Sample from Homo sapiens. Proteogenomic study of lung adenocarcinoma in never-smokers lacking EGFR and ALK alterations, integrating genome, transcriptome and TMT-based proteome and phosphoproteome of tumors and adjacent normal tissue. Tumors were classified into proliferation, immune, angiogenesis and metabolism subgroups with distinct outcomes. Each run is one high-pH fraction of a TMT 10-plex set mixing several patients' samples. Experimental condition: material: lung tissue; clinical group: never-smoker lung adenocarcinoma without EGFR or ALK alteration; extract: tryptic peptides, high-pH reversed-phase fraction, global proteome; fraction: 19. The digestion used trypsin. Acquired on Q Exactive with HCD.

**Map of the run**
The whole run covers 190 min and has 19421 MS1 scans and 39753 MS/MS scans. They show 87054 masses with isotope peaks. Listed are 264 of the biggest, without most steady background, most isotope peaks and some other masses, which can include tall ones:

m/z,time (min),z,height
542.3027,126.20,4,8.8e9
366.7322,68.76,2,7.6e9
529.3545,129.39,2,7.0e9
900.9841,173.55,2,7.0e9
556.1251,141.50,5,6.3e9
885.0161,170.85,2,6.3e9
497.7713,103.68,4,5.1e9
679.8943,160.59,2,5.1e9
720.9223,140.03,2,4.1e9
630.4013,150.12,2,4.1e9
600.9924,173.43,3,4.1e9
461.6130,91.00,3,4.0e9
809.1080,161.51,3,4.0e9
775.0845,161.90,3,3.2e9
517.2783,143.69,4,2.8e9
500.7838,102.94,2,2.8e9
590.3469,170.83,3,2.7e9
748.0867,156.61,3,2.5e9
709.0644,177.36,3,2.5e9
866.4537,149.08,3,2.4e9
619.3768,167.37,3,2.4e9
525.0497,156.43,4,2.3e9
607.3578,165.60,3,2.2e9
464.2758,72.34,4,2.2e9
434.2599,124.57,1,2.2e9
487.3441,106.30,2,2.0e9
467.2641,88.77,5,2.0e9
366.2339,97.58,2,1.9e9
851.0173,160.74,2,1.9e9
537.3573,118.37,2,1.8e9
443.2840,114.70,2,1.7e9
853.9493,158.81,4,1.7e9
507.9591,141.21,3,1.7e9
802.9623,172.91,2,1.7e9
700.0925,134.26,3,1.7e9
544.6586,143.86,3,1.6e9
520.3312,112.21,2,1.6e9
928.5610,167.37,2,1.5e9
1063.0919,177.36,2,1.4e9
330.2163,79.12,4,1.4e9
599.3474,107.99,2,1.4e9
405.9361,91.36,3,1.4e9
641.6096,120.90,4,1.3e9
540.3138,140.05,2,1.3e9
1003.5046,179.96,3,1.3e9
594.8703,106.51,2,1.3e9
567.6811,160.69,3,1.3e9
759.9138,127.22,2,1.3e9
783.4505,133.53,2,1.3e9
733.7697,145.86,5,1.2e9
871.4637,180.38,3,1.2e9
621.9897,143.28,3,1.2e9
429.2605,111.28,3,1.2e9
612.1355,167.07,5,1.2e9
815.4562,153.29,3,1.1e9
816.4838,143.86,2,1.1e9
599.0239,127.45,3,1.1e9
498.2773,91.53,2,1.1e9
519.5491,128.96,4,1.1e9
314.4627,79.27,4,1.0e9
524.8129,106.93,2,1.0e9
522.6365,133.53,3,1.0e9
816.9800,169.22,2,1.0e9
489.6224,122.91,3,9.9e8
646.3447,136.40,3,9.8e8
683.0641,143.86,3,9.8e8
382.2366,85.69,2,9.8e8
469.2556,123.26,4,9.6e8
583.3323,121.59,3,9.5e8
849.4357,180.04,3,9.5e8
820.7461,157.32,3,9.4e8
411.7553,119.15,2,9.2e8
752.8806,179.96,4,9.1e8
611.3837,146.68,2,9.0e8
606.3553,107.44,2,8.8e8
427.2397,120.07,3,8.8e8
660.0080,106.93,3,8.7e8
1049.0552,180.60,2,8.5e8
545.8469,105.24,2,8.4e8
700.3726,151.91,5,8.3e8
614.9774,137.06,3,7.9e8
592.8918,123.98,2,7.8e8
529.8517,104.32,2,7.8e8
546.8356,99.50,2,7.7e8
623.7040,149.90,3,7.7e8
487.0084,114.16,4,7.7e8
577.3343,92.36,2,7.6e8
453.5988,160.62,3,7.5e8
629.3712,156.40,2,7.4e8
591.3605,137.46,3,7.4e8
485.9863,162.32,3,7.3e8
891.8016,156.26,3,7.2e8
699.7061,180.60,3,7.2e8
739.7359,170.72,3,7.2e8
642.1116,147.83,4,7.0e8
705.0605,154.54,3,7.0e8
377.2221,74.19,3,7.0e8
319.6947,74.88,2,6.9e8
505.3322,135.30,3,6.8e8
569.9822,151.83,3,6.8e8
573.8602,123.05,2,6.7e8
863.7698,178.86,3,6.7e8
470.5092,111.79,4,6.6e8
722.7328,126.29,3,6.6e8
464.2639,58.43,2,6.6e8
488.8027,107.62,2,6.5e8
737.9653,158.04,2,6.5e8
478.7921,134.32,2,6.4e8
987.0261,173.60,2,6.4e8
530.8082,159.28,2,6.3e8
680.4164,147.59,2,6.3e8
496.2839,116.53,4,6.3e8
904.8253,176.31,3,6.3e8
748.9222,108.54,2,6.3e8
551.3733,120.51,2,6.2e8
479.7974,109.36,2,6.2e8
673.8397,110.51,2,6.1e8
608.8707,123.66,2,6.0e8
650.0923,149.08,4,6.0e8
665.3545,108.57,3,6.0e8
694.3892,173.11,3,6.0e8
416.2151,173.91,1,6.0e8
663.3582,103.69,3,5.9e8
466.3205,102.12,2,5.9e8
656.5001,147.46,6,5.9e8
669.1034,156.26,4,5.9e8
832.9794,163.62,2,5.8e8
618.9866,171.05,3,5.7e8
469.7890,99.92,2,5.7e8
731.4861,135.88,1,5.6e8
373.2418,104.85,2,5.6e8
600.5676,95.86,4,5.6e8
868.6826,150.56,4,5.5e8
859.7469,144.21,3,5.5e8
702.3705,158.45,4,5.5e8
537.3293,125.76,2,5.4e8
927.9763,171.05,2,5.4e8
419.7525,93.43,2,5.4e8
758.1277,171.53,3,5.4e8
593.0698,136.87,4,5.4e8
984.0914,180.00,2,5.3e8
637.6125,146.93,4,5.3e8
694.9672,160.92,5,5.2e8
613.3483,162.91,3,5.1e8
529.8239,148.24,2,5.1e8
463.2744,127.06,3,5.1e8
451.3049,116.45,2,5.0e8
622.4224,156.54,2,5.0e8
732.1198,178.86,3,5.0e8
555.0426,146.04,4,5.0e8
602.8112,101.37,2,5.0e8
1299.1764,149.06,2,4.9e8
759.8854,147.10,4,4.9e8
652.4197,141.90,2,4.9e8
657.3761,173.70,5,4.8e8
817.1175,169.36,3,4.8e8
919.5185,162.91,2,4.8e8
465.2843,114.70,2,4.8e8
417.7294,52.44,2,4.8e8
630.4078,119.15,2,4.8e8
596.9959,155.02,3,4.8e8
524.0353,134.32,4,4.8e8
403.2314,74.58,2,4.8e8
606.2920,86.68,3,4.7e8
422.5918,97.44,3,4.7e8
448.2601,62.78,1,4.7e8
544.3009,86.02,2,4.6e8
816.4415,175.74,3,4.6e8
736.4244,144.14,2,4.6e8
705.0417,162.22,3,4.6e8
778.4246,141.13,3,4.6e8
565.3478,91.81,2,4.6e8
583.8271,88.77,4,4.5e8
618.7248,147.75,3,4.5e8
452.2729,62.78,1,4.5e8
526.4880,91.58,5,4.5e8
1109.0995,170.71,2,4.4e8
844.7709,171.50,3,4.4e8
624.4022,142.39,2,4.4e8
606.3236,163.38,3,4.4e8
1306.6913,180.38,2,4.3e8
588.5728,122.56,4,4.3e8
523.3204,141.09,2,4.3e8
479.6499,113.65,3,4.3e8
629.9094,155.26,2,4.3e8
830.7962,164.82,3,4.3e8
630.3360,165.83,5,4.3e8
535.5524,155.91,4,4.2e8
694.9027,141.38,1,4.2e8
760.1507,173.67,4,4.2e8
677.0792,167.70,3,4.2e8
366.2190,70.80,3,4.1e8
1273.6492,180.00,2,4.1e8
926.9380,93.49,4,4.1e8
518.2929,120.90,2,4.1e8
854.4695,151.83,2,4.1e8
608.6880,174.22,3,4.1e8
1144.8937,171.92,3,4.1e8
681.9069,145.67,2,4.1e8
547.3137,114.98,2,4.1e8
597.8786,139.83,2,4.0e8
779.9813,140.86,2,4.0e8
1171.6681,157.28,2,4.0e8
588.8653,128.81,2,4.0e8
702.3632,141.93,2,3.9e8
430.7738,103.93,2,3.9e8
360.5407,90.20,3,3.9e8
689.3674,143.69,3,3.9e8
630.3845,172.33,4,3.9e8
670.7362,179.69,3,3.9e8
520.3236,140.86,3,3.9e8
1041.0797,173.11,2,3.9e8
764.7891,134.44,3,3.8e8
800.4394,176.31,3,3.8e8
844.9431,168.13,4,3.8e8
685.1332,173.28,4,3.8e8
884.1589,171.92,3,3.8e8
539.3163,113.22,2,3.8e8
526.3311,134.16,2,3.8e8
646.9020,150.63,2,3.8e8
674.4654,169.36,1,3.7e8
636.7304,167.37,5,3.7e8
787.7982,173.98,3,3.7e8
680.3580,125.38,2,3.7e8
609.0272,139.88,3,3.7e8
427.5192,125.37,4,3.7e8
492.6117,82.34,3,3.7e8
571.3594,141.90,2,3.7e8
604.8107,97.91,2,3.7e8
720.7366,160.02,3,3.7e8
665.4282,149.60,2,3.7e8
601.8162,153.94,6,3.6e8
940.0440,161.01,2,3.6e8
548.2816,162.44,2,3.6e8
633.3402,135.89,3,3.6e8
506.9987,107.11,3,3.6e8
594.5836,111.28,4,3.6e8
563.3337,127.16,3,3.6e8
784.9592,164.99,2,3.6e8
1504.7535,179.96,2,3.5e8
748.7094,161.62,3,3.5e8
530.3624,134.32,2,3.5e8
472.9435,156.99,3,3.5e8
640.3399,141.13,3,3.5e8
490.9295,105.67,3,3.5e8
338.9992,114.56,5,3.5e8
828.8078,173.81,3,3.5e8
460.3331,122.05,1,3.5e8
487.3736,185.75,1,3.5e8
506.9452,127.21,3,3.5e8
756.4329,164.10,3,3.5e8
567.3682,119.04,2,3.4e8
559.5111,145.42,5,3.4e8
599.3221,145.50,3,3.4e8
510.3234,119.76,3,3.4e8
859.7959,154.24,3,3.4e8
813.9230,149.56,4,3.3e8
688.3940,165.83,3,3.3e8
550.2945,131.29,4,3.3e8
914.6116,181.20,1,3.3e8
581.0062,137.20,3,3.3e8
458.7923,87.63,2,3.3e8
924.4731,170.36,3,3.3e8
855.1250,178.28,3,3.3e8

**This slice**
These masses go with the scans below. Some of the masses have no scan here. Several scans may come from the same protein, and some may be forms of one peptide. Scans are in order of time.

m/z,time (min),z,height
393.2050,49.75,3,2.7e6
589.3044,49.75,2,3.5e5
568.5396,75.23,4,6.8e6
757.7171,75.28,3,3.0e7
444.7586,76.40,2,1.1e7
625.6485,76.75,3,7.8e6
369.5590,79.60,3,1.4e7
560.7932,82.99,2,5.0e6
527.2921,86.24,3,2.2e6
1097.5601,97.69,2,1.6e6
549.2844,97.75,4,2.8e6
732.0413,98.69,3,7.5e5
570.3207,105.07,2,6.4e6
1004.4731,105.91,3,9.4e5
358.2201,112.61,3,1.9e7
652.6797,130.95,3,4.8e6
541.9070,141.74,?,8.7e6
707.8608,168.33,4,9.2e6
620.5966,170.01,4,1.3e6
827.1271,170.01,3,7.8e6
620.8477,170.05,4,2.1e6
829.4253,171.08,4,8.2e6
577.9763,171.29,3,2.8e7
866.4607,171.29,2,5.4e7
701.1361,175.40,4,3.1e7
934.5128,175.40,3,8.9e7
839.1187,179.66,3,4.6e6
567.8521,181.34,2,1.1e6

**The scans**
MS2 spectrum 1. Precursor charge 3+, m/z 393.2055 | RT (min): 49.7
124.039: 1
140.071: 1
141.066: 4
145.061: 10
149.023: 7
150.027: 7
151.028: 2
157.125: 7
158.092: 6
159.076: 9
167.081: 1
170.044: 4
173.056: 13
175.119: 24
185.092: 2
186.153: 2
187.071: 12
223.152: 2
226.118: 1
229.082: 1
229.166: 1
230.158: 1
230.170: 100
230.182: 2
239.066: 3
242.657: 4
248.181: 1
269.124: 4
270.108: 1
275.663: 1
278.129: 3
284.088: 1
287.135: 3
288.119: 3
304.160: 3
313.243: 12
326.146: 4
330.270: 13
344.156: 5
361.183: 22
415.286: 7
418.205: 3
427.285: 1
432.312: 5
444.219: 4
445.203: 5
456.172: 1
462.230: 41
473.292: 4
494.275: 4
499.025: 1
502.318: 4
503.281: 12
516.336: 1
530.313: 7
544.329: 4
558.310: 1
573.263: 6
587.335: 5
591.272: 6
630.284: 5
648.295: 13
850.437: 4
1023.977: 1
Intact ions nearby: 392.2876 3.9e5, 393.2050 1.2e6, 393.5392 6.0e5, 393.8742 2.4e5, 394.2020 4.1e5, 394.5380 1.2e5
Top hit: GDK(+229.16)GETGER
ID confidence: 99%
Runners-up: nothing close
Protein: Collagen alpha-1(III) chain (COL3A1, P02461)
Peak labels: 175.119 y1 +R, 304.160 y2 +E, 361.183 y3 +G, 462.230 y4 +T, 591.272 y5 +E, 648.295 y6 +G, 503.281 y7^2 +K(+229.16), 173.056 b2 +GD, 530.313 b3 +K(+229.16), 587.335 b4 +G, 158.092 y1-17, 287.135 y2-17, 344.156 y3-17, 444.219 y4-18, 445.203 y4-17, 573.263 y5-18, 630.284 y6-18, 494.275 y7-18^2, 145.061 a2, 502.318 a3, 141.066 internal-TG-18, 159.076 internal-TG, 187.071 internal-GE, 270.108 internal-GET-18, 288.119 internal-GET, 415.286 internal-K(+229.16)G, 473.292 internal-DK(+229.16), 544.329 internal-K(+229.16)GE, 230.170 tag ion

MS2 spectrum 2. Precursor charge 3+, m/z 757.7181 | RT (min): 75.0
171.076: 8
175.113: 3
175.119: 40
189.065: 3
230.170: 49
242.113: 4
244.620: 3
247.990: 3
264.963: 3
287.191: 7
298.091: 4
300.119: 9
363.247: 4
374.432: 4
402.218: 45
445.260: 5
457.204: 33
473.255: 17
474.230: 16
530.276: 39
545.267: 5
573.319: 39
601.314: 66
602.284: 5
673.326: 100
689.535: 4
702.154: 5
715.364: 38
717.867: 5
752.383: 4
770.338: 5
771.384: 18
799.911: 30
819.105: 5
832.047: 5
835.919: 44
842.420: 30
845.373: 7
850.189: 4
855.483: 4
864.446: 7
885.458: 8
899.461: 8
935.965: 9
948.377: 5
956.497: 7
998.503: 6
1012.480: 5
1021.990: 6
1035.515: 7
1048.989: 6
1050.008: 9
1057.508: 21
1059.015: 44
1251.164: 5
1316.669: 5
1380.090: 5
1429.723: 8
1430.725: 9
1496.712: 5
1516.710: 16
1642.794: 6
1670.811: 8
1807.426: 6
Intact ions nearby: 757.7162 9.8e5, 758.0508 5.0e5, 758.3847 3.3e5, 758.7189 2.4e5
Top hit: (+229.16)-GDAGAP(+15.99)GAP(+15.99)GGK(+229.16)GDAGAP(+15.99)GER
ID confidence: 75%
Runners-up: other 25%
Protein: Collagen alpha-1(III) chain (COL3A1, P02461), if the peptide is right
Peak labels: 175.119 y1 +R, 474.230 y4 +P(+15.99)GE, 545.267 y5 +A, 602.284 y6 +G, 673.326 y7 +A, 845.373 y9 +GD, 1316.669 y12 +GGK(+229.16), 1429.723 y13 +P(+15.99), 715.364 y13^2, 835.919 y16^2 +P(+15.99)GA, 287.191 b1 +(+229.16)-G, 402.218 b2 +D, 473.255 b3 +A, 530.276 b4 +G, 601.314 b5 +A, 771.384 b7 +P(+15.99)G, 842.420 b8 +A, 1012.480 b10 +P(+15.99)G, 799.911 b14^2, 899.461 b17^2 +AGA, 457.204 y4-17, 770.338 y8-18, 445.260 a3, 573.319 a5, 171.076 internal-P(+15.99)G, 242.113 internal-GAP(+15.99), 300.119 internal-P(+15.99)GE, 230.170 tag ion, 1430.725 y13+i

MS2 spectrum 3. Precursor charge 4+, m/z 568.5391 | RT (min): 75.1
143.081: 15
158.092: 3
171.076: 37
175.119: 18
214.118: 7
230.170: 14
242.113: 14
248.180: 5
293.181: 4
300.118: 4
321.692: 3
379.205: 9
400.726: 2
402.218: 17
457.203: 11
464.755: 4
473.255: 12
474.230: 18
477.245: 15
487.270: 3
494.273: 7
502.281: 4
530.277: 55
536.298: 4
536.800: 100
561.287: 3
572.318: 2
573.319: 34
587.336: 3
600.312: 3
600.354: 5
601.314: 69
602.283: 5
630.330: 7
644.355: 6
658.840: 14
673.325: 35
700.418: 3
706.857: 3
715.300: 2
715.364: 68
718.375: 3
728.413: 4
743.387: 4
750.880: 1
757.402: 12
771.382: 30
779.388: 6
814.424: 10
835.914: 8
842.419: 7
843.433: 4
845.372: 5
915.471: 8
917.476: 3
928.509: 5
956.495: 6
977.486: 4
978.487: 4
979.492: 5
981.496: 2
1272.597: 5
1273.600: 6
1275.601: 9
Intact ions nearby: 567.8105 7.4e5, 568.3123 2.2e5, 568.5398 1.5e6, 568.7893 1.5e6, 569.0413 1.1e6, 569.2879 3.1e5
Top hit: (+229.16)-GDAGAP(+15.99)GAP(+15.99)GGK(+229.16)GDAGAP(+15.99)GER
ID confidence: 75%
Runners-up: other 25%
Protein: Collagen alpha-1(III) chain (COL3A1, P02461), if the peptide is right
Peak labels: 175.119 y1 +R, 474.230 y4 +P(+15.99)GE, 602.283 y6 +GA, 673.325 y7 +A, 845.372 y9 +GD, 630.330 y11^2 +GK(+229.16), 658.840 y12^2 +G, 715.364 y13^2 +P(+15.99), 477.245 y13^3, 750.880 y14^2 +A, 779.388 y15^2 +G, 835.914 y16^2 +P(+15.99), 402.218 b2 +(+229.16)-GD, 473.255 b3 +A, 530.277 b4 +G, 601.314 b5 +A, 771.382 b7 +P(+15.99)G, 842.419 b8 +A, 158.092 y1-17, 457.203 y4-17, 706.857 y13-17^2, 502.281 a4, 573.319 a5, 743.387 a7, 814.424 a8, 143.081 internal-P(+15.99)G-28, 171.076 internal-P(+15.99)G, 242.113 internal-GAP(+15.99), 300.118 internal-P(+15.99)GE, 587.336 internal-GK(+229.16)GD, 757.402 internal-P(+15.99)GGK(+229.16)GD, 230.170 tag ion

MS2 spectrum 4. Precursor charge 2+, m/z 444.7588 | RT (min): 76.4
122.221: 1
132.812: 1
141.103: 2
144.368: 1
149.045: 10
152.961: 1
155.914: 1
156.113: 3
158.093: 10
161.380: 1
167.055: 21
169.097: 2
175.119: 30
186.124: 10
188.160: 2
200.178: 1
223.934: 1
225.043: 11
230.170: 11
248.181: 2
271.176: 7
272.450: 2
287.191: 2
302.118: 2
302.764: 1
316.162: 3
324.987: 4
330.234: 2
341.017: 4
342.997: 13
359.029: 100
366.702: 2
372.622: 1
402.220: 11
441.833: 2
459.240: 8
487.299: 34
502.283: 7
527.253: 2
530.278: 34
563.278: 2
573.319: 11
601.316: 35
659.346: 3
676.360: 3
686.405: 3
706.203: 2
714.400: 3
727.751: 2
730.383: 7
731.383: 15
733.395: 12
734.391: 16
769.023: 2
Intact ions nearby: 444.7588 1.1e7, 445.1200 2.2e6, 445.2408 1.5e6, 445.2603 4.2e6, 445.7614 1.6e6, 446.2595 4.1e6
Top hit: (+229.16)-GDGAALR
ID confidence: 95%
Runners-up: nothing close
Protein: Pre-rRNA-processing protein TSR2 homolog (TSR2, Q969E8)
Peak labels: 175.119 y1 +R, 487.299 y5, 287.191 b1 +(+229.16)-G, 402.220 b2 +D, 459.240 b3 +G, 530.278 b4 +A, 601.316 b5 +A, 714.400 b6 +L, 158.093 y1-17, 271.176 y2-17, 502.283 a4, 573.319 a5, 686.405 a6, 230.170 tag ion

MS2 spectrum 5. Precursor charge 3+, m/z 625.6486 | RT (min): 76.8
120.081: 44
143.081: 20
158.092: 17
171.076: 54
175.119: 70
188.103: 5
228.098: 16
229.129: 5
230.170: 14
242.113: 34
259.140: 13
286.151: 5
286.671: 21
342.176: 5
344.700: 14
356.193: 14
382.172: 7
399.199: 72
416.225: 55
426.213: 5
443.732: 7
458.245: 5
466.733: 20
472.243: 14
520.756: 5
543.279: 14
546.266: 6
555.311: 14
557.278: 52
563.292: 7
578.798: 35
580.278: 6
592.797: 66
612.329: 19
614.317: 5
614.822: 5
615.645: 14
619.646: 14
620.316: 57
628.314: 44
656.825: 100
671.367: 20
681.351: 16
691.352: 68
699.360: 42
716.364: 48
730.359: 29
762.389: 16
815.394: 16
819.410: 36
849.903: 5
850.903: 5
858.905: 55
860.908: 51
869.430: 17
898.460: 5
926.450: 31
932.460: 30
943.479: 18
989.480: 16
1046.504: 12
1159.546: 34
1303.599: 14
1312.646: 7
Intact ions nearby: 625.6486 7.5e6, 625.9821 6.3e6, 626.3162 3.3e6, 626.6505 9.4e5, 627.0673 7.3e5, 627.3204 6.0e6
Top hit: (+229.16)-GERGSP(+15.99)GGP(+15.99)GAAGFP(+15.99)GAR
ID confidence: 75%
Runners-up: other 25%
Protein: Collagen alpha-1(III) chain (COL3A1, P02461), if the peptide is right
Peak labels: 175.119 y1 +R, 416.225 y4 +P(+15.99)GA, 563.292 y5 +F, 620.316 y6 +G, 691.352 y7 +A, 762.389 y8 +A, 819.410 y9 +G, 932.460 y10 +P(+15.99), 466.733 y10^2, 989.480 y11 +G, 1046.504 y12 +G, 1159.546 y13 +P(+15.99), 580.278 y13^2, 1303.599 y15 +GS, 286.671 b3^2 +(+229.16)-GER, 443.732 b7^2, 943.479 b8 +G, 472.243 b8^2, 557.278 b10^2 +P(+15.99)G, 592.797 b11^2 +A, 628.314 b12^2 +A, 1312.646 b13 +G, 656.825 b13^2, 730.359 b14^2 +F, 815.394 b16^2 +P(+15.99)G, 158.092 y1-17, 229.129 y2-17, 286.151 y3-17, 399.199 y4-17, 546.266 y5-17, 555.311 b3-17, 612.329 b4-17, 699.360 b5-17, 869.430 b7-17, 926.450 b8-17, 619.646 parent-18^3, 143.081 internal-AA, 171.076 internal-P(+15.99)G, 228.098 internal-P(+15.99)GG, 242.113 internal-P(+15.99)GA, 120.081 immonium F, 230.170 tag ion

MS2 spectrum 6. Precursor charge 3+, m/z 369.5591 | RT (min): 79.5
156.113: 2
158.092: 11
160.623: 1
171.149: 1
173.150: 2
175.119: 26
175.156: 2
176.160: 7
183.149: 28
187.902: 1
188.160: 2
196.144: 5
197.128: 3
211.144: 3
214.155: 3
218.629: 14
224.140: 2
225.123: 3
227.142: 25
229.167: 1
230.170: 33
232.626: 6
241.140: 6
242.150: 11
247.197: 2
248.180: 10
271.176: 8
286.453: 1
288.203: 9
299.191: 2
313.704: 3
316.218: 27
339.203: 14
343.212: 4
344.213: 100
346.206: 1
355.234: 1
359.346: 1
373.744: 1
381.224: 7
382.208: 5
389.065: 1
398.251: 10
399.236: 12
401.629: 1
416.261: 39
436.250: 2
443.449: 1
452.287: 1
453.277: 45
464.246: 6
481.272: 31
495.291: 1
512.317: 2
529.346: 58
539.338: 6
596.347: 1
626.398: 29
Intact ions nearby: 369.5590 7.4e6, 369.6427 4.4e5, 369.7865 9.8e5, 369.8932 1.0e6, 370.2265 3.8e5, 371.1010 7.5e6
Top hit: (+229.16)-NHPLQIR
ID confidence: 99%
Runners-up: nothing close
Protein: GDP-Man:Man(3)GlcNAc(2)-PP-Dol alpha-1,2-mannosyltransferase (ALG11, Q2TAA5)
Peak labels: 175.119 y1 +R, 288.203 y2 +I, 416.261 y3 +Q, 529.346 y4 +L, 626.398 y5 +P, 313.704 y5^2, 344.213 b1 +(+229.16)-N, 481.272 b2 +H, 241.140 b2^2, 346.206 b4^2 +PL, 158.092 y1-17, 271.176 y2-17, 398.251 y3-18, 399.236 y3-17, 512.317 y4-17, 464.246 b2-17, 232.626 b2-17^2, 316.218 a1, 453.277 a2, 183.149 internal-PL-28, 211.144 internal-PL, 214.155 internal-LQ-28, 242.150 internal-LQ, 339.203 internal-PLQ, 355.234 internal-LQI, 452.287 internal-PLQI, 230.170 tag ion

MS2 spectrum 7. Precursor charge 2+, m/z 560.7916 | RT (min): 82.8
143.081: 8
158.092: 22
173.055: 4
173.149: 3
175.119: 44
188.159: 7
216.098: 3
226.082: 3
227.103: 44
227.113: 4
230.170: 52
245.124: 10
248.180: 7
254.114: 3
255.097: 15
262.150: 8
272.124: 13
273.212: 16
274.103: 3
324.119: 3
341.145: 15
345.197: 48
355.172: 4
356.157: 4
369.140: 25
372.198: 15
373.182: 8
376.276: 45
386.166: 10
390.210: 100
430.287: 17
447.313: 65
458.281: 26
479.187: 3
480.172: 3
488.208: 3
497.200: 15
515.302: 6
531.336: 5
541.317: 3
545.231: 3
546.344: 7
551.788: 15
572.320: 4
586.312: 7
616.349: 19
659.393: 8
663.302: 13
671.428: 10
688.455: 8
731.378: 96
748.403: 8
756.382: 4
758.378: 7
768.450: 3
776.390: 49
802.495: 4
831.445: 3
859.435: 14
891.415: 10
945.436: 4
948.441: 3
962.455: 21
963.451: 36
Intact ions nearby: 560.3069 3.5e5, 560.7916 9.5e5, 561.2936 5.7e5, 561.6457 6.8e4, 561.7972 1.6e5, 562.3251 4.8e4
Top hit: (+229.16)-DLTGDQSR
ID confidence: 99%
Runners-up: nothing close
Protein: Myoferlin (MYOF, Q9NZM1)
Peak labels: 175.119 y1 +R, 262.150 y2 +S, 390.210 y3 +Q, 663.302 y6 +TGD, 776.390 y7 +L, 345.197 b1 +(+229.16)-D, 458.281 b2 +L, 616.349 b4 +TG, 731.378 b5 +D, 859.435 b6 +Q, 158.092 y1-17, 245.124 y2-17, 372.198 y3-18, 373.182 y3-17, 488.208 y4-17, 545.231 y5-17, 758.378 y7-18, 541.317 b3-18, 430.287 a2, 531.336 a3, 831.445 a6, 551.788 parent-18^2, 173.055 internal-GD, 216.098 internal-QS, 274.103 internal-TGD, 230.170 tag ion

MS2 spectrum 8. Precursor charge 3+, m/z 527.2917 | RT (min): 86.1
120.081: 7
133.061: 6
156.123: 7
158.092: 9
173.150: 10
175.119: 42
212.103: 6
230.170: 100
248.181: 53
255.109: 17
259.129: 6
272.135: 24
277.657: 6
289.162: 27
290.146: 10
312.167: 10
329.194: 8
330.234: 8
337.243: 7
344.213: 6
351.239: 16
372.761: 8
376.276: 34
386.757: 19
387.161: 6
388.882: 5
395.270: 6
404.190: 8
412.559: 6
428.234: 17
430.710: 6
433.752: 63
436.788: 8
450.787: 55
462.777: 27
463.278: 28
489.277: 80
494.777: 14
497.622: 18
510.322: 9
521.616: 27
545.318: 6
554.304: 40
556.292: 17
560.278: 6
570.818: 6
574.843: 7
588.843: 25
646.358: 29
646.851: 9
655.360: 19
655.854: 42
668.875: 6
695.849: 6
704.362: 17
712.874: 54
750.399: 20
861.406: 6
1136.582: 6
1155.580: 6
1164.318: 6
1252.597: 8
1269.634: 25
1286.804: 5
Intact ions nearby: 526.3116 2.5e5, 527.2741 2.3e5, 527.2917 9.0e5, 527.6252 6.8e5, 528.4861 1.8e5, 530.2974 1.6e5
Top hit: (+229.16)-NK(+229.16)AQFEDRN
ID confidence: 99%
Runners-up: nothing close
Protein: Protein dpy-30 homolog (DPY30, Q9C005)
Peak labels: 133.061 y1 +N, 289.162 y2 +R, 404.190 y3 +D, 344.213 b1 +(+229.16)-N, 351.239 b2^2 +K(+229.16), 386.757 b3^2 +A, 450.787 b4^2 +Q, 588.843 b6^2 +FE, 646.358 b7^2 +D, 272.135 y2-17, 387.161 y3-17, 521.616 parent-17^3, 120.081 immonium F, 230.170 tag ion

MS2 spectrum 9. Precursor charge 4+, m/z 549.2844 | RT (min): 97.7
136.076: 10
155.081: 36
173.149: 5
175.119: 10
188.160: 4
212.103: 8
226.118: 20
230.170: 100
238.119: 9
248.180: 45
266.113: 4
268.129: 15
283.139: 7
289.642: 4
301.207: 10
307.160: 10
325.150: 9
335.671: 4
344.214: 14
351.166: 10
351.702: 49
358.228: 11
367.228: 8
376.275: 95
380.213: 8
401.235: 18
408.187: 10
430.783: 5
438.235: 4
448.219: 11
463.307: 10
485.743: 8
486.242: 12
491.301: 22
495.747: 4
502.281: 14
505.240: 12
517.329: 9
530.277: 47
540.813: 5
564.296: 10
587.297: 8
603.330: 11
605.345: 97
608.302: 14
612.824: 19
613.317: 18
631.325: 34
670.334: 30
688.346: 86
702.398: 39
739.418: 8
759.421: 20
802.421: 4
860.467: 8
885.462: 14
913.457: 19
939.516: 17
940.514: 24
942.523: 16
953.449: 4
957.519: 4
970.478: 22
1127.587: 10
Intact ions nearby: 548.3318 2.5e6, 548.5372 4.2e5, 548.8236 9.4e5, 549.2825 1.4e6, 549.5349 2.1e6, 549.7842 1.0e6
Top hit: (+229.16)-NGETGPQGPP(+15.99)GPTGPGGDK(+229.16)
ID confidence: 75%
Runners-up: other 25%
Protein: Collagen alpha-1(III) chain (COL3A1, P02461), if the peptide is right
Peak labels: 376.275 y1 +K(+229.16), 491.301 y2 +D, 605.345 y4 +GG, 702.398 y5 +P, 351.702 y5^2, 759.421 y6 +G, 380.213 y6^2, 860.467 y7 +T, 957.519 y8 +P, 1127.587 y10 +P(+15.99)G, 564.296 y10^2, 612.824 y11^2 +P, 344.214 b1 +(+229.16)-N, 401.235 b2 +G, 530.277 b3 +E, 631.325 b4 +T, 688.346 b5 +G, 913.457 b7 +PQ, 970.478 b8 +G, 939.516 y8-18, 613.317 b4-18, 670.334 b5-18, 953.449 b8-17, 502.281 a3, 603.330 a4, 885.462 a7, 155.081 internal-GP, 212.103 internal-GPG, 226.118 internal-PQ, 268.129 internal-GPP(+15.99), 283.139 internal-GPQ, 325.150 internal-GPP(+15.99)G, 230.170 tag ion

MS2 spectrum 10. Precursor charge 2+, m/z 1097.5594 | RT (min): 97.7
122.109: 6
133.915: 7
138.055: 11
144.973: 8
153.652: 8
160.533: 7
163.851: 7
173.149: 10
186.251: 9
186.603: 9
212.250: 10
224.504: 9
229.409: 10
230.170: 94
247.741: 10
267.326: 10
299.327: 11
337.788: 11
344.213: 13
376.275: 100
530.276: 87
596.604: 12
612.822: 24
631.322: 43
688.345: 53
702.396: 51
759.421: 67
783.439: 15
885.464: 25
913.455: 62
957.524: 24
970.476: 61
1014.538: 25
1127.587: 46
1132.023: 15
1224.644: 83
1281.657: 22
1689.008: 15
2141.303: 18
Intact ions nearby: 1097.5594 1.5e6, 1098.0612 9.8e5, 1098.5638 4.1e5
Top hit: (+229.16)-NGETGPQGPP(+15.99)GPTGPGGDK(+229.16)
ID confidence: 75%
Runners-up: other 25%
Protein: Collagen alpha-1(III) chain (COL3A1, P02461), if the peptide is right
Peak labels: 376.275 y1 +K(+229.16), 702.396 y5, 759.421 y6 +G, 957.524 y8 +PT, 1014.538 y9 +G, 1127.587 y10 +P(+15.99), 1224.644 y11 +P, 612.822 y11^2, 1281.657 y12 +G, 344.213 b1 +(+229.16)-N, 530.276 b3 +GE, 631.322 b4 +T, 688.345 b5 +G, 913.455 b7 +PQ, 970.476 b8 +G, 885.464 a7, 230.170 tag ion

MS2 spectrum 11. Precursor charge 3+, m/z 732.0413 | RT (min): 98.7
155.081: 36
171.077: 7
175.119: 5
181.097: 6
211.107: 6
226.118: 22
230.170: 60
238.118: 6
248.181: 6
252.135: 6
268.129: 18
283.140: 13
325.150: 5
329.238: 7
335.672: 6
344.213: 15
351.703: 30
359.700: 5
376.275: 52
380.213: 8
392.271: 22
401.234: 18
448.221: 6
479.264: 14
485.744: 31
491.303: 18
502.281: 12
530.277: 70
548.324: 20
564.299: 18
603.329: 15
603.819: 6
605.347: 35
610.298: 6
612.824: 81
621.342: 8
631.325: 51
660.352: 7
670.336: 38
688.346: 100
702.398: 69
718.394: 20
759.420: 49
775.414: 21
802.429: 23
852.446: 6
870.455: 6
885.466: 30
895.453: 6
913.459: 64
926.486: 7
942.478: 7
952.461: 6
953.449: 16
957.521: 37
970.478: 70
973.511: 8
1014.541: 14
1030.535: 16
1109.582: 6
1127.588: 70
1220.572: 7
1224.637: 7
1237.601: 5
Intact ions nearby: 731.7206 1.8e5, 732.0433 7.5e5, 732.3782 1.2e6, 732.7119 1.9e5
Top hit: (+229.16)-NGETGPQGPP(+15.99)GPTGPGGDK(+229.16)
ID confidence: 75%
Runners-up: other 25%
Protein: Collagen alpha-1(III) chain (COL3A1, P02461), if the peptide is right
Peak labels: 376.275 y1 +K(+229.16), 491.303 y2 +D, 548.324 y3 +G, 605.347 y4 +G, 702.398 y5 +P, 351.703 y5^2, 759.420 y6 +G, 380.213 y6^2, 957.521 y8 +PT, 479.264 y8^2, 1014.541 y9 +G, 1127.588 y10 +P(+15.99), 564.299 y10^2, 1224.637 y11 +P, 612.824 y11^2, 344.213 b1 +(+229.16)-N, 401.234 b2 +G, 530.277 b3 +E, 631.325 b4 +T, 688.346 b5 +G, 913.459 b7 +PQ, 970.478 b8 +G, 1237.601 b11 +PP(+15.99)G, 1109.582 y10-18, 603.819 y11-18^2, 670.336 b5-18, 895.453 b7-18, 952.461 b8-18, 953.449 b8-17, 1220.572 b11-17, 502.281 a3, 603.329 a4, 660.352 a5, 885.466 a7, 942.478 a8, 155.081 internal-GP, 171.077 internal-P(+15.99)G, 211.107 internal-PP(+15.99), 226.118 internal-PQ, 268.129 internal-GPP(+15.99), 283.140 internal-GPQ, 325.150 internal-GPP(+15.99)G, 230.170 tag ion

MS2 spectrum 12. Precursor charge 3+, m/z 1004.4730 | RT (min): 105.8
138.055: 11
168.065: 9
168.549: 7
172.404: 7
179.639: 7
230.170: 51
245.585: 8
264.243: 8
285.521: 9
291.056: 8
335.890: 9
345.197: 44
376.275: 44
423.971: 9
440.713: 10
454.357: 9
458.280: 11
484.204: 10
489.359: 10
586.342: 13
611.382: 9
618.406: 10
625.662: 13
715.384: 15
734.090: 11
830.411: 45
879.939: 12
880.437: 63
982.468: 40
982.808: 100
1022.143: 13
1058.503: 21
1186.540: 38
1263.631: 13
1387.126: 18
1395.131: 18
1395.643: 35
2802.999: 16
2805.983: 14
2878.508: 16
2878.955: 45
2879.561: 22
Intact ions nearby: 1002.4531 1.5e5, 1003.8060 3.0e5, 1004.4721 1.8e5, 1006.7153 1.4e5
Top hit: (+229.16)-DIQEDSGM(+15.99)EPRNEEEGNSEEIK(+229.16) via the M+2 peak
ID confidence: 90%
Runners-up: nothing close
Protein: CAAX prenyl protease 1 homolog (ZMPSTE24, O75844)
Peak labels: 376.275 y1 +K(+229.16), 489.359 y2 +I, 618.406 y3 +E, 1263.631 y9, 880.437 y13^2, 345.197 b1 +(+229.16)-D, 458.280 b2 +I, 586.342 b3 +Q, 715.384 b4 +E, 830.411 b5 +D, 1186.540 b9-64, 982.468 parent-64^3, 230.170 tag ion, 982.808 parent-64^3+i

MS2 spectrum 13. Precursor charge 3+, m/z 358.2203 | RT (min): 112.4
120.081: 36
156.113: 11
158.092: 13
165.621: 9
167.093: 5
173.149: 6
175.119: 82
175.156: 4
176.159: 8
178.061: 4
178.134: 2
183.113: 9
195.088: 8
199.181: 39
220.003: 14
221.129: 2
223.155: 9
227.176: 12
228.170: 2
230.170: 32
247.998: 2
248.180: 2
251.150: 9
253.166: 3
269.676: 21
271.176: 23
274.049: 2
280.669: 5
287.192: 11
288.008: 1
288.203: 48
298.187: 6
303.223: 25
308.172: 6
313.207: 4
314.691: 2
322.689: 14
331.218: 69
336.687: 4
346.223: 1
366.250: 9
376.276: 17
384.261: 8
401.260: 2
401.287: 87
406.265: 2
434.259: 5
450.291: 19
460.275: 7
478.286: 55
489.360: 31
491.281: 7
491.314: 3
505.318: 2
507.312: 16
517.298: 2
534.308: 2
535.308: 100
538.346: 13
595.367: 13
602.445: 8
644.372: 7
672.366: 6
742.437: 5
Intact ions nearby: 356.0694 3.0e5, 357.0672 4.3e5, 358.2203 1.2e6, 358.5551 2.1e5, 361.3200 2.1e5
Top hit: (+229.16)-TFGHLLR
ID confidence: 99%
Runners-up: nothing close
Protein: 26S proteasome non-ATPase regulatory subunit 2 (PSMD2, Q13200)
Peak labels: 175.119 y1 +R, 288.203 y2 +L, 401.287 y3 +L, 538.346 y4 +H, 269.676 y4^2, 595.367 y5 +G, 298.187 y5^2, 742.437 y6 +F, 331.218 b1 +(+229.16)-T, 478.286 b2 +F, 535.308 b3 +G, 672.366 b4 +H, 336.687 b4^2, 158.092 y1-17, 271.176 y2-17, 384.261 y3-17, 460.275 b2-18, 517.298 b3-18, 303.223 a1, 450.291 a2, 507.312 a3, 644.372 a4, 167.093 internal-GH-28, 195.088 internal-GH, 199.181 internal-LL-28, 223.155 internal-HL-28, 227.176 internal-LL, 251.150 internal-HL, 308.172 internal-GHL, 120.081 immonium F, 230.170 tag ion

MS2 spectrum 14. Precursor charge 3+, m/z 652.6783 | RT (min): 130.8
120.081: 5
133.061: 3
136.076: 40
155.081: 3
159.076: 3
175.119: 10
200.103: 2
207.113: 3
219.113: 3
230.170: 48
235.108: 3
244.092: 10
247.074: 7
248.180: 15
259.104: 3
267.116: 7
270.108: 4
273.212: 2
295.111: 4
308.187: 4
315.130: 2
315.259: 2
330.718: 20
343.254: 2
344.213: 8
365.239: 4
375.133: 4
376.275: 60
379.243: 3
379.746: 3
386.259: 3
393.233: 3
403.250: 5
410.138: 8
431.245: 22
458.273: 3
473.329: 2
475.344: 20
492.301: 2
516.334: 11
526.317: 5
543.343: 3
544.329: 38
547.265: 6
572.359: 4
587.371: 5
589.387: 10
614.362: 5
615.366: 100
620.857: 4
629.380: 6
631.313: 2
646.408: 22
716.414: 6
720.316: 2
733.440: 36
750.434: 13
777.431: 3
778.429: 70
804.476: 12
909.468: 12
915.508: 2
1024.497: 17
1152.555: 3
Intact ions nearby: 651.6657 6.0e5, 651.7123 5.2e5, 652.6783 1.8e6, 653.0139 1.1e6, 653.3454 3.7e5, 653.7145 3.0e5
Top hit: (+229.16)-NSIAYMDQASGNVK(+229.16)
ID confidence: 99%
Runners-up: nothing close
Protein: Collagen alpha-1(III) chain (COL3A1, P02461)
Peak labels: 376.275 y1 +K(+229.16), 475.344 y2 +V, 589.387 y3 +N, 646.408 y4 +G, 733.440 y5 +S, 804.476 y6 +A, 344.213 b1 +(+229.16)-N, 431.245 b2 +S, 544.329 b3 +I, 615.366 b4 +A, 778.429 b5 +Y, 909.468 b6 +M, 1024.497 b7 +D, 1152.555 b8 +Q, 572.359 y3-17, 629.380 y4-17, 716.414 y5-17, 915.508 y7-17, 526.317 b3-18, 403.250 a2, 516.334 a3, 587.371 a4, 750.434 a5, 159.076 internal-AS, 200.103 internal-QA, 207.113 internal-AY-28, 235.108 internal-AY, 244.092 internal-DQ, 247.074 internal-MD, 259.104 internal-SGN, 267.116 internal-YM-28, 295.111 internal-YM, 315.130 internal-DQA, 375.133 internal-MDQ, 410.138 internal-YMD, 136.076 immonium Y, 230.170 tag ion

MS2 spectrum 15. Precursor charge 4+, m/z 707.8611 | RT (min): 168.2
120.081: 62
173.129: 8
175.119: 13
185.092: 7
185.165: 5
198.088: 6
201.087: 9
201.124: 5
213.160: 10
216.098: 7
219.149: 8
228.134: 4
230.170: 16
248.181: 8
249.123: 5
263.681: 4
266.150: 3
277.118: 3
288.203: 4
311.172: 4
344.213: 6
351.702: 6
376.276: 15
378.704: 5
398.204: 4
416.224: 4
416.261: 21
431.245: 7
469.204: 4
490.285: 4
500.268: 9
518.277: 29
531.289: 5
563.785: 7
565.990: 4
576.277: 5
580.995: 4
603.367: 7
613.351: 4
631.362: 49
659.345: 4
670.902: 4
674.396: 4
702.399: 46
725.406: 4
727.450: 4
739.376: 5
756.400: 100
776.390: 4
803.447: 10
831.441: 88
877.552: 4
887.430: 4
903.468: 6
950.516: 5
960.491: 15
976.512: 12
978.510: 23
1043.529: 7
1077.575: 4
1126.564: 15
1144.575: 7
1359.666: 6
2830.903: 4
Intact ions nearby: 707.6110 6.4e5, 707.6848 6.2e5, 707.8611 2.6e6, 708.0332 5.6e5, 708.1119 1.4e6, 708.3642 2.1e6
Top hit: (+229.16)-NSSLAEFVQSLSQTM(+15.99)GFPQDQIR
ID confidence: 90%
Runners-up: nothing close
Protein: Ubiquitin carboxyl-terminal hydrolase 7 (USP7, Q93009)
Peak labels: 175.119 y1 +R, 288.203 y2 +I, 416.261 y3 +Q, 531.289 y4 +D, 266.150 y4^2, 659.345 y5 +Q, 756.400 y6 +P, 378.704 y6^2, 903.468 y7 +F, 960.491 y8 +G, 344.213 b1 +(+229.16)-N, 431.245 b2 +S, 518.277 b3 +S, 631.362 b4 +L, 702.399 b5 +A, 831.441 b6 +E, 978.510 b7 +F, 1077.575 b8 +V, 739.376 y6-17, 1043.529 y9-64, 1144.575 y10-64, 1359.666 y12-64, 500.268 b3-18, 613.351 b4-18, 490.285 a3, 603.367 a4, 803.447 a6, 950.516 a7, 173.129 internal-SL-28, 198.088 internal-QS-18, 201.087 internal-AE, 201.124 internal-SL, 216.098 internal-QS, 228.134 internal-VQ, 249.123 internal-EF-28, 277.118 internal-EF, 469.204 internal-PQDQ, 120.081 immonium F, 230.170 tag ion

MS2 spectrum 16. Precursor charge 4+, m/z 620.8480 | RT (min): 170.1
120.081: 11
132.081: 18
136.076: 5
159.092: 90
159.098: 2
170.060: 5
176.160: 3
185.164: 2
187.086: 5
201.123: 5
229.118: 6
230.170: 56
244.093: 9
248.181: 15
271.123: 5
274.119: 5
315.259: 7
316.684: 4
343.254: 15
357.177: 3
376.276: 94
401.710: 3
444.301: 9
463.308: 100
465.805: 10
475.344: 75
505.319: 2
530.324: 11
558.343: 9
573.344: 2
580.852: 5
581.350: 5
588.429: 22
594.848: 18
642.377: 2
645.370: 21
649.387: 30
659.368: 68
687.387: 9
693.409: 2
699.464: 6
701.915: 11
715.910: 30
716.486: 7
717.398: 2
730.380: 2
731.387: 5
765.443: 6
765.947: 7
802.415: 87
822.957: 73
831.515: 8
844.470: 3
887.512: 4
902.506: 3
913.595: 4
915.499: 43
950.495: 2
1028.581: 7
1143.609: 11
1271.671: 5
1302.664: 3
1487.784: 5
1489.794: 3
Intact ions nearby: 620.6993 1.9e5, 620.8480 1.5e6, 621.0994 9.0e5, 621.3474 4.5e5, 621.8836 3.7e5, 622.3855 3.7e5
Top hit: (+229.16)-LTEK(+229.16)EEEIVDWWSK(+229.16) via the M+1 peak
ID confidence: 99%
Runners-up: nothing close
Protein: Myoferlin (MYOF, Q9NZM1)
Peak labels: 376.276 y1 +K(+229.16), 463.308 y2 +S, 649.387 y3 +W, 950.495 y5 +DW, 343.254 b1 +(+229.16)-L, 444.301 b2 +T, 573.344 b3 +E, 465.805 b4^2 +K(+229.16), 530.324 b5^2 +E, 594.848 b6^2 +E, 659.368 b7^2 +E, 715.910 b8^2 +I, 765.443 b9^2 +V, 822.957 b10^2 +D, 316.684 y3-17^2, 315.259 a1, 274.119 internal-WS, 717.398 internal-TEK(+229.16)E, 159.092 immonium W, 230.170 tag ion, 765.947 b9^2+i

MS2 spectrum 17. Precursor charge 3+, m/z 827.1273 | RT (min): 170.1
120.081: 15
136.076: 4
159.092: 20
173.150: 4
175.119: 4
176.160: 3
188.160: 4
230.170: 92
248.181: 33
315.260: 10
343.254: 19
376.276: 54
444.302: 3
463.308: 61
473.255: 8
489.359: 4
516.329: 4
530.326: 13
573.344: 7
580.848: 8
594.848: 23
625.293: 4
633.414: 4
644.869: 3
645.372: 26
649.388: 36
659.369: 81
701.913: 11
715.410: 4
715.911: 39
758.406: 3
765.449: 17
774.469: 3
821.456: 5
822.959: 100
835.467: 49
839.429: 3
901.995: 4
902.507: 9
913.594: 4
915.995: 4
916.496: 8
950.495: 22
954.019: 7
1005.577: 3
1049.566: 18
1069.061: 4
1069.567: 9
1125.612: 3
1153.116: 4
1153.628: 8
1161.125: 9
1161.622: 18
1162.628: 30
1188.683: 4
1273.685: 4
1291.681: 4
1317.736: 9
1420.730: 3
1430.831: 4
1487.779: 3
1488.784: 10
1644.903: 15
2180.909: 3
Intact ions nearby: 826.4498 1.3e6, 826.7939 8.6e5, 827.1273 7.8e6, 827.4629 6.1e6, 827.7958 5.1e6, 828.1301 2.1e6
Top hit: (+229.16)-LTEK(+229.16)EEEIVDWWSK(+229.16)
ID confidence: 99%
Runners-up: nothing close
Protein: Myoferlin (MYOF, Q9NZM1)
Peak labels: 376.276 y1 +K(+229.16), 463.308 y2 +S, 649.388 y3 +W, 835.467 y4 +W, 950.495 y5 +D, 1049.566 y6 +V, 1291.681 y8 +EI, 1420.730 y9 +E, 954.019 y11^2 +K(+229.16)E, 1069.061 y13^2 +TE, 343.254 b1 +(+229.16)-L, 444.302 b2 +T, 573.344 b3 +E, 530.326 b5^2 +K(+229.16)E, 1188.683 b6 +E, 594.848 b6^2, 1317.736 b7 +E, 659.369 b7^2, 715.911 b8^2 +I, 765.449 b9^2 +V, 1644.903 b10 +D, 822.959 b10^2, 915.995 b11^2 +W, 1273.685 y8-18, 315.260 a1, 821.456 parent-17^3, 159.092 immonium W, 230.170 tag ion, 916.496 b11^2+i, 1069.567 y13^2+i

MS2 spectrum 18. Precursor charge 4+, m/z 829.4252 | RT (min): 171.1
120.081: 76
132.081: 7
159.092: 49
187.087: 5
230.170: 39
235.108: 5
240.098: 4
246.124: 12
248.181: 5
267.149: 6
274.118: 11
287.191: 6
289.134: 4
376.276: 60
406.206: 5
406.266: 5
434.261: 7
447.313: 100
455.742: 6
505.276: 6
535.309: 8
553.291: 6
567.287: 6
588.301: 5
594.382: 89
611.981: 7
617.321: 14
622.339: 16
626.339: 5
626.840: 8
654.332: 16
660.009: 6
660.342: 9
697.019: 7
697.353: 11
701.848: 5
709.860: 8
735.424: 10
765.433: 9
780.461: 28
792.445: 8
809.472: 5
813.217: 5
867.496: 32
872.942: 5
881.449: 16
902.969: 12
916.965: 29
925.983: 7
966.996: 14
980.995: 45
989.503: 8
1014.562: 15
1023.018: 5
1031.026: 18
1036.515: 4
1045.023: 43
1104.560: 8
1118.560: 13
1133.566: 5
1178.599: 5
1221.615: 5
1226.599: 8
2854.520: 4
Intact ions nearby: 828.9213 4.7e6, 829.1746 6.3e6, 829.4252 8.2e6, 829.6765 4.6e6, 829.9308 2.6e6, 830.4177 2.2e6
Top hit: (+229.16)-GFTSLGM(+15.99)EEERIETAQQFFSWFAK(+229.16) via the M+1 peak
ID confidence: 95%
Runners-up: nothing close
Protein: Conserved oligomeric Golgi complex subunit 3 (COG3, Q96JB2)
Peak labels: 376.276 y1 +K(+229.16), 447.313 y2 +A, 594.382 y3 +F, 780.461 y4 +W, 867.496 y5 +S, 1014.562 y6 +F, 287.191 b1 +(+229.16)-G, 434.261 b2 +F, 535.309 b3 +T, 622.339 b4 +S, 735.424 b5 +L, 792.445 b6 +G, 1133.566 b9-64, 406.266 a2, 235.108 internal-FS, 246.124 internal-SW-28, 274.118 internal-SW, 120.081 immonium F, 159.092 immonium W, 230.170 tag ion

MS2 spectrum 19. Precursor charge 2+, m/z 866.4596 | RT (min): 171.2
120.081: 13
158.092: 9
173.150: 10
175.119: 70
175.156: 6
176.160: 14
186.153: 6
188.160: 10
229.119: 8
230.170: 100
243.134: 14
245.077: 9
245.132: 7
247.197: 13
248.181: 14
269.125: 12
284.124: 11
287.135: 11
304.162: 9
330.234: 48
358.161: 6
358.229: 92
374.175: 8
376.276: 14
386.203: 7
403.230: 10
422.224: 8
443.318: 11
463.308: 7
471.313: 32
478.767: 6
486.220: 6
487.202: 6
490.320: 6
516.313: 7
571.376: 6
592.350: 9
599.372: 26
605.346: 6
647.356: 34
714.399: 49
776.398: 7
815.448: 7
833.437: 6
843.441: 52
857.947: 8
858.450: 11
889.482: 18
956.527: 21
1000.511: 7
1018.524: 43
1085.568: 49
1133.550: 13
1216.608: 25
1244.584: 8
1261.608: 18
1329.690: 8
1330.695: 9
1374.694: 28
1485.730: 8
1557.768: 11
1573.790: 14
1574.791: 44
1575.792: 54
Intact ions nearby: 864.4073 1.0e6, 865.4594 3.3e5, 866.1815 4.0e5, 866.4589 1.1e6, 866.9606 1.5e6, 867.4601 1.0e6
Top hit: (+229.16)-QLQDELEMLVER
ID confidence: 99%
Runners-up: nothing close
Protein: 26S proteasome non-ATPase regulatory subunit 2 (PSMD2, Q13200)
Peak labels: 175.119 y1 +R, 304.162 y2 +E, 403.230 y3 +V, 516.313 y4 +L, 647.356 y5 +M, 776.398 y6 +E, 889.482 y7 +L, 1018.524 y8 +E, 1133.550 y9 +D, 1261.608 y10 +Q, 1374.694 y11 +L, 358.229 b1 +(+229.16)-Q, 471.313 b2 +L, 599.372 b3 +Q, 714.399 b4 +D, 843.441 b5 +E, 956.527 b6 +L, 1085.568 b7 +E, 1216.608 b8 +M, 1329.690 b9 +L, 158.092 y1-17, 287.135 y2-17, 386.203 y3-17, 1000.511 y8-18, 1244.584 y10-17, 330.234 a1, 443.318 a2, 571.376 a3, 815.448 a5, 857.947 parent-17^2, 229.119 internal-VE, 243.134 internal-EL, 245.077 internal-DE, 245.132 internal-ML, 358.161 internal-DEL, 374.175 internal-LEM, 486.220 internal-LQDE, 487.202 internal-DELE, 230.170 tag ion, 858.450 parent-17^2+i, 1330.695 b9+i

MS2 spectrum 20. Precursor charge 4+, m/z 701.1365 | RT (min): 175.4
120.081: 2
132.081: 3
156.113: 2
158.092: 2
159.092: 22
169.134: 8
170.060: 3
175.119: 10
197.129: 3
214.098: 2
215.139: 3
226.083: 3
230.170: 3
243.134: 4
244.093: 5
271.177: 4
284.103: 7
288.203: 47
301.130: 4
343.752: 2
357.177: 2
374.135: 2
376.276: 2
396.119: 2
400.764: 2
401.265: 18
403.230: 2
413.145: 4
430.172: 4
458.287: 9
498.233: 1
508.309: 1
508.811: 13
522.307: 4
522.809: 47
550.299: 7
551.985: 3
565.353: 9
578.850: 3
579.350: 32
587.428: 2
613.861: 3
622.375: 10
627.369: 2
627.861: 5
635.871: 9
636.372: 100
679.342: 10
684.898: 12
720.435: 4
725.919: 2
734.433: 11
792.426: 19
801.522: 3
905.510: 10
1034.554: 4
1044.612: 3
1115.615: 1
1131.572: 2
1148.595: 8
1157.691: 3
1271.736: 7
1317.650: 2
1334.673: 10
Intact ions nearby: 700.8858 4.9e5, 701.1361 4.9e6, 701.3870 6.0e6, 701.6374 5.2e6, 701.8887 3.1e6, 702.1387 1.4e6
Top hit: (+229.16)-K(+229.16)VDNELNPVWNEILEFDLR
ID confidence: 99%
Runners-up: nothing close
Protein: Myoferlin (MYOF, Q9NZM1)
Peak labels: 175.119 y1 +R, 288.203 y2 +L, 403.230 y3 +D, 550.299 y4 +F, 679.342 y5 +E, 792.426 y6 +L, 905.510 y7 +I, 1034.554 y8 +E, 1148.595 y9 +N, 1334.673 y10 +W, 587.428 b1 +(+229.16)-K(+229.16), 343.752 b2^2 +V, 801.522 b3 +D, 401.265 b3^2, 458.287 b4^2 +N, 1044.612 b5 +E, 522.809 b5^2, 1157.691 b6 +L, 579.350 b6^2, 1271.736 b7 +N, 636.372 b7^2, 684.898 b8^2 +P, 734.433 b9^2 +V, 158.092 y1-17, 271.177 y2-17, 1131.572 y9-17, 1317.650 y10-17, 627.369 b7-18^2, 627.861 b7-17^2, 725.919 b9-17^2, 169.134 internal-PV-28, 197.129 internal-PV, 215.139 internal-EL-28, 226.083 internal-NE-18, 243.134 internal-EL, 244.093 internal-NE, 301.130 internal-WN, 357.177 internal-NEL, 430.172 internal-WNE, 120.081 immonium F, 159.092 immonium W, 230.170 tag ion

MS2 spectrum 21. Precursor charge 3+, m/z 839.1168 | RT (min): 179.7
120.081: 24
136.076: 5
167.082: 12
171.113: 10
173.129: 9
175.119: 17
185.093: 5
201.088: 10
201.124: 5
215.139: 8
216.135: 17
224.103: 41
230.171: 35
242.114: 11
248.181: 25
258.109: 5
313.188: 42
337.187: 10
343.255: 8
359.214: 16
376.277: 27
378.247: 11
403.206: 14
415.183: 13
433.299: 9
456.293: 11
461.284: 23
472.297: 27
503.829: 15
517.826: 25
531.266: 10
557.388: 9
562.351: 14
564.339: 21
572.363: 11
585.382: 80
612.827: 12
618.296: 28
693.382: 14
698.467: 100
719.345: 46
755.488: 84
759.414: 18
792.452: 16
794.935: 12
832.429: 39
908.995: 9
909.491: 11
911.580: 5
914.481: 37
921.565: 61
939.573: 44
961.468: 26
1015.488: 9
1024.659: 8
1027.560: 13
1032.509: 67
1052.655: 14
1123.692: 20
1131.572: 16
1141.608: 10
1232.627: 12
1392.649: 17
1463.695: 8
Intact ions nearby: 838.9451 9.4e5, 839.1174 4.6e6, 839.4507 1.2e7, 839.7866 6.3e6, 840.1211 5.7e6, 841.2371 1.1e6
Top hit: (+229.16)-ELLLGPSIAC(+57.02)TVAELTSQNNR
ID confidence: 99%
Runners-up: nothing close
Protein: Conserved oligomeric Golgi complex subunit 3 (COG3, Q96JB2)
Peak labels: 175.119 y1 +R, 403.206 y3 +NN, 531.266 y4 +Q, 618.296 y5 +S, 719.345 y6 +T, 832.429 y7 +L, 961.468 y8 +E, 1032.509 y9 +A, 1131.572 y10 +V, 1232.627 y11 +T, 1392.649 y12 +C(+57.02), 1463.695 y13 +A, 359.214 b1 +(+229.16)-E, 472.297 b2 +L, 585.382 b3 +L, 698.467 b4 +L, 755.488 b5 +G, 939.573 b7 +PS, 1052.655 b8 +I, 1123.692 b9 +A, 1015.488 y9-17, 921.565 b7-18, 557.388 a3, 911.580 a7, 1024.659 a8, 167.082 internal-PS-18, 171.113 internal-LG, 173.129 internal-SI-28, 185.093 internal-PS, 201.088 internal-AE, 201.124 internal-SI, 215.139 internal-LT, 224.103 internal-GPS-18, 242.114 internal-GPS, 230.171 tag ion

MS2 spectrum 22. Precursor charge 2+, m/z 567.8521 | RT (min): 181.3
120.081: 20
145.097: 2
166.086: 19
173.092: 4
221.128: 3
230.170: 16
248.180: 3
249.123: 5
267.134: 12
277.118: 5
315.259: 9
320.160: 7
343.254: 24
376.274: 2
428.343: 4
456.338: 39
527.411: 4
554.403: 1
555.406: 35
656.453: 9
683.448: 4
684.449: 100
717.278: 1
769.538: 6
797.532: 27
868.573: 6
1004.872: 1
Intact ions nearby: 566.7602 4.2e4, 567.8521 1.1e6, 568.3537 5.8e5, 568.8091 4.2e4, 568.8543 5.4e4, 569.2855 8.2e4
Top hit: (+229.16)-ILVELATF
ID confidence: 99%
Runners-up: nothing close
Protein: Myoferlin (MYOF, Q9NZM1)
Peak labels: 166.086 y1 +F, 267.134 y2 +T, 343.254 b1 +(+229.16)-I, 456.338 b2 +L, 555.406 b3 +V, 684.449 b4 +E, 797.532 b5 +L, 868.573 b6 +A, 249.123 y2-18, 320.160 y3-18, 315.259 a1, 428.343 a2, 527.411 a3, 656.453 a4, 769.538 a5, 145.097 internal-AT-28, 173.092 internal-AT, 120.081 immonium F, 230.170 tag ion

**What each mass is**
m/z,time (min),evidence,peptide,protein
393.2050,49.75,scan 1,GDK(+229.16)GETGER,COL3A1
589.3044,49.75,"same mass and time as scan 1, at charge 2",GDK(+229.16)GETGER,COL3A1
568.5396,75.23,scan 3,(+229.16)-GDAGAP(+15.99)GAP(+15.99)GGK(+229.16)GDAGAP(+15.99)GER (uncertain),"COL3A1, if the peptide is right"
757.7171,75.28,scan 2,(+229.16)-GDAGAP(+15.99)GAP(+15.99)GGK(+229.16)GDAGAP(+15.99)GER (uncertain),"COL3A1, if the peptide is right"
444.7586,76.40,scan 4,(+229.16)-GDGAALR,TSR2
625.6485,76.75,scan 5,(+229.16)-GERGSP(+15.99)GGP(+15.99)GAAGFP(+15.99)GAR (uncertain),"COL3A1, if the peptide is right"
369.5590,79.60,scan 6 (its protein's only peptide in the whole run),(+229.16)-NHPLQIR,ALG11 (rests on one peptide)
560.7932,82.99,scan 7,(+229.16)-DLTGDQSR,MYOF
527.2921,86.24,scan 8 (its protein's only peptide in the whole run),(+229.16)-NK(+229.16)AQFEDRN,DPY30 (rests on one peptide)
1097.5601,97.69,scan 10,(+229.16)-NGETGPQGPP(+15.99)GPTGPGGDK(+229.16) (uncertain),"COL3A1, if the peptide is right"
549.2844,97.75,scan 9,(+229.16)-NGETGPQGPP(+15.99)GPTGPGGDK(+229.16) (uncertain),"COL3A1, if the peptide is right"
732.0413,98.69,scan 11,(+229.16)-NGETGPQGPP(+15.99)GPTGPGGDK(+229.16) (uncertain),"COL3A1, if the peptide is right"
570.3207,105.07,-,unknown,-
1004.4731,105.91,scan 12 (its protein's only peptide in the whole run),(+229.16)-DIQEDSGM(+15.99)EPRNEEEGNSEEIK(+229.16) via the M+2 peak,ZMPSTE24 (rests on one peptide)
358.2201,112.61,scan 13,(+229.16)-TFGHLLR,PSMD2
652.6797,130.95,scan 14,(+229.16)-NSIAYMDQASGNVK(+229.16),COL3A1
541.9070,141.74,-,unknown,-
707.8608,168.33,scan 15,(+229.16)-NSSLAEFVQSLSQTM(+15.99)GFPQDQIR,USP7
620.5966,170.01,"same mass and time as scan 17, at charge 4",(+229.16)-LTEK(+229.16)EEEIVDWWSK(+229.16),MYOF
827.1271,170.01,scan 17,(+229.16)-LTEK(+229.16)EEEIVDWWSK(+229.16),MYOF
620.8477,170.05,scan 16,(+229.16)-LTEK(+229.16)EEEIVDWWSK(+229.16) via the M+1 peak,MYOF
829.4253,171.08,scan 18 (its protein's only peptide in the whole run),(+229.16)-GFTSLGM(+15.99)EEERIETAQQFFSWFAK(+229.16) via the M+1 peak,COG3 (rests on one peptide)
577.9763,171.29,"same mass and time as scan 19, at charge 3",(+229.16)-QLQDELEMLVER,PSMD2
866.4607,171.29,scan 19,(+229.16)-QLQDELEMLVER,PSMD2
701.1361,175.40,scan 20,(+229.16)-K(+229.16)VDNELNPVWNEILEFDLR,MYOF
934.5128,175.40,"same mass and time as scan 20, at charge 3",(+229.16)-K(+229.16)VDNELNPVWNEILEFDLR,MYOF
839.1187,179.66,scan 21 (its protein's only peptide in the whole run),(+229.16)-ELLLGPSIAC(+57.02)TVAELTSQNNR,COG3 (rests on one peptide)
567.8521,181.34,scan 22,(+229.16)-ILVELATF,MYOF

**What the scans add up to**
- Scans 1 and 14: 2 peptides of Collagen alpha-1(III) chain (COL3A1, P02461). These scans cover residues 1092-1100 and 1374-1387 of its 1466 residues. Scans 2, 3, 5, 9, 10 and 11 may belong here too.
- Scans 7, 16, 17, 20 and 22: 4 peptides of Myoferlin (MYOF, Q9NZM1). These scans cover residues 37-55, 90-97, 537-544 and 1443-1456 of its 2061 residues.
- Scans 13 and 19: 2 peptides of 26S proteasome non-ATPase regulatory subunit 2 (PSMD2, Q13200). These scans cover residues 51-62 and 674-680 of its 908 residues.
- Scans 18 and 21: 2 peptides of Conserved oligomeric Golgi complex subunit 3 (COG3, Q96JB2). These scans cover residues 91-114 and 340-360 of its 828 residues.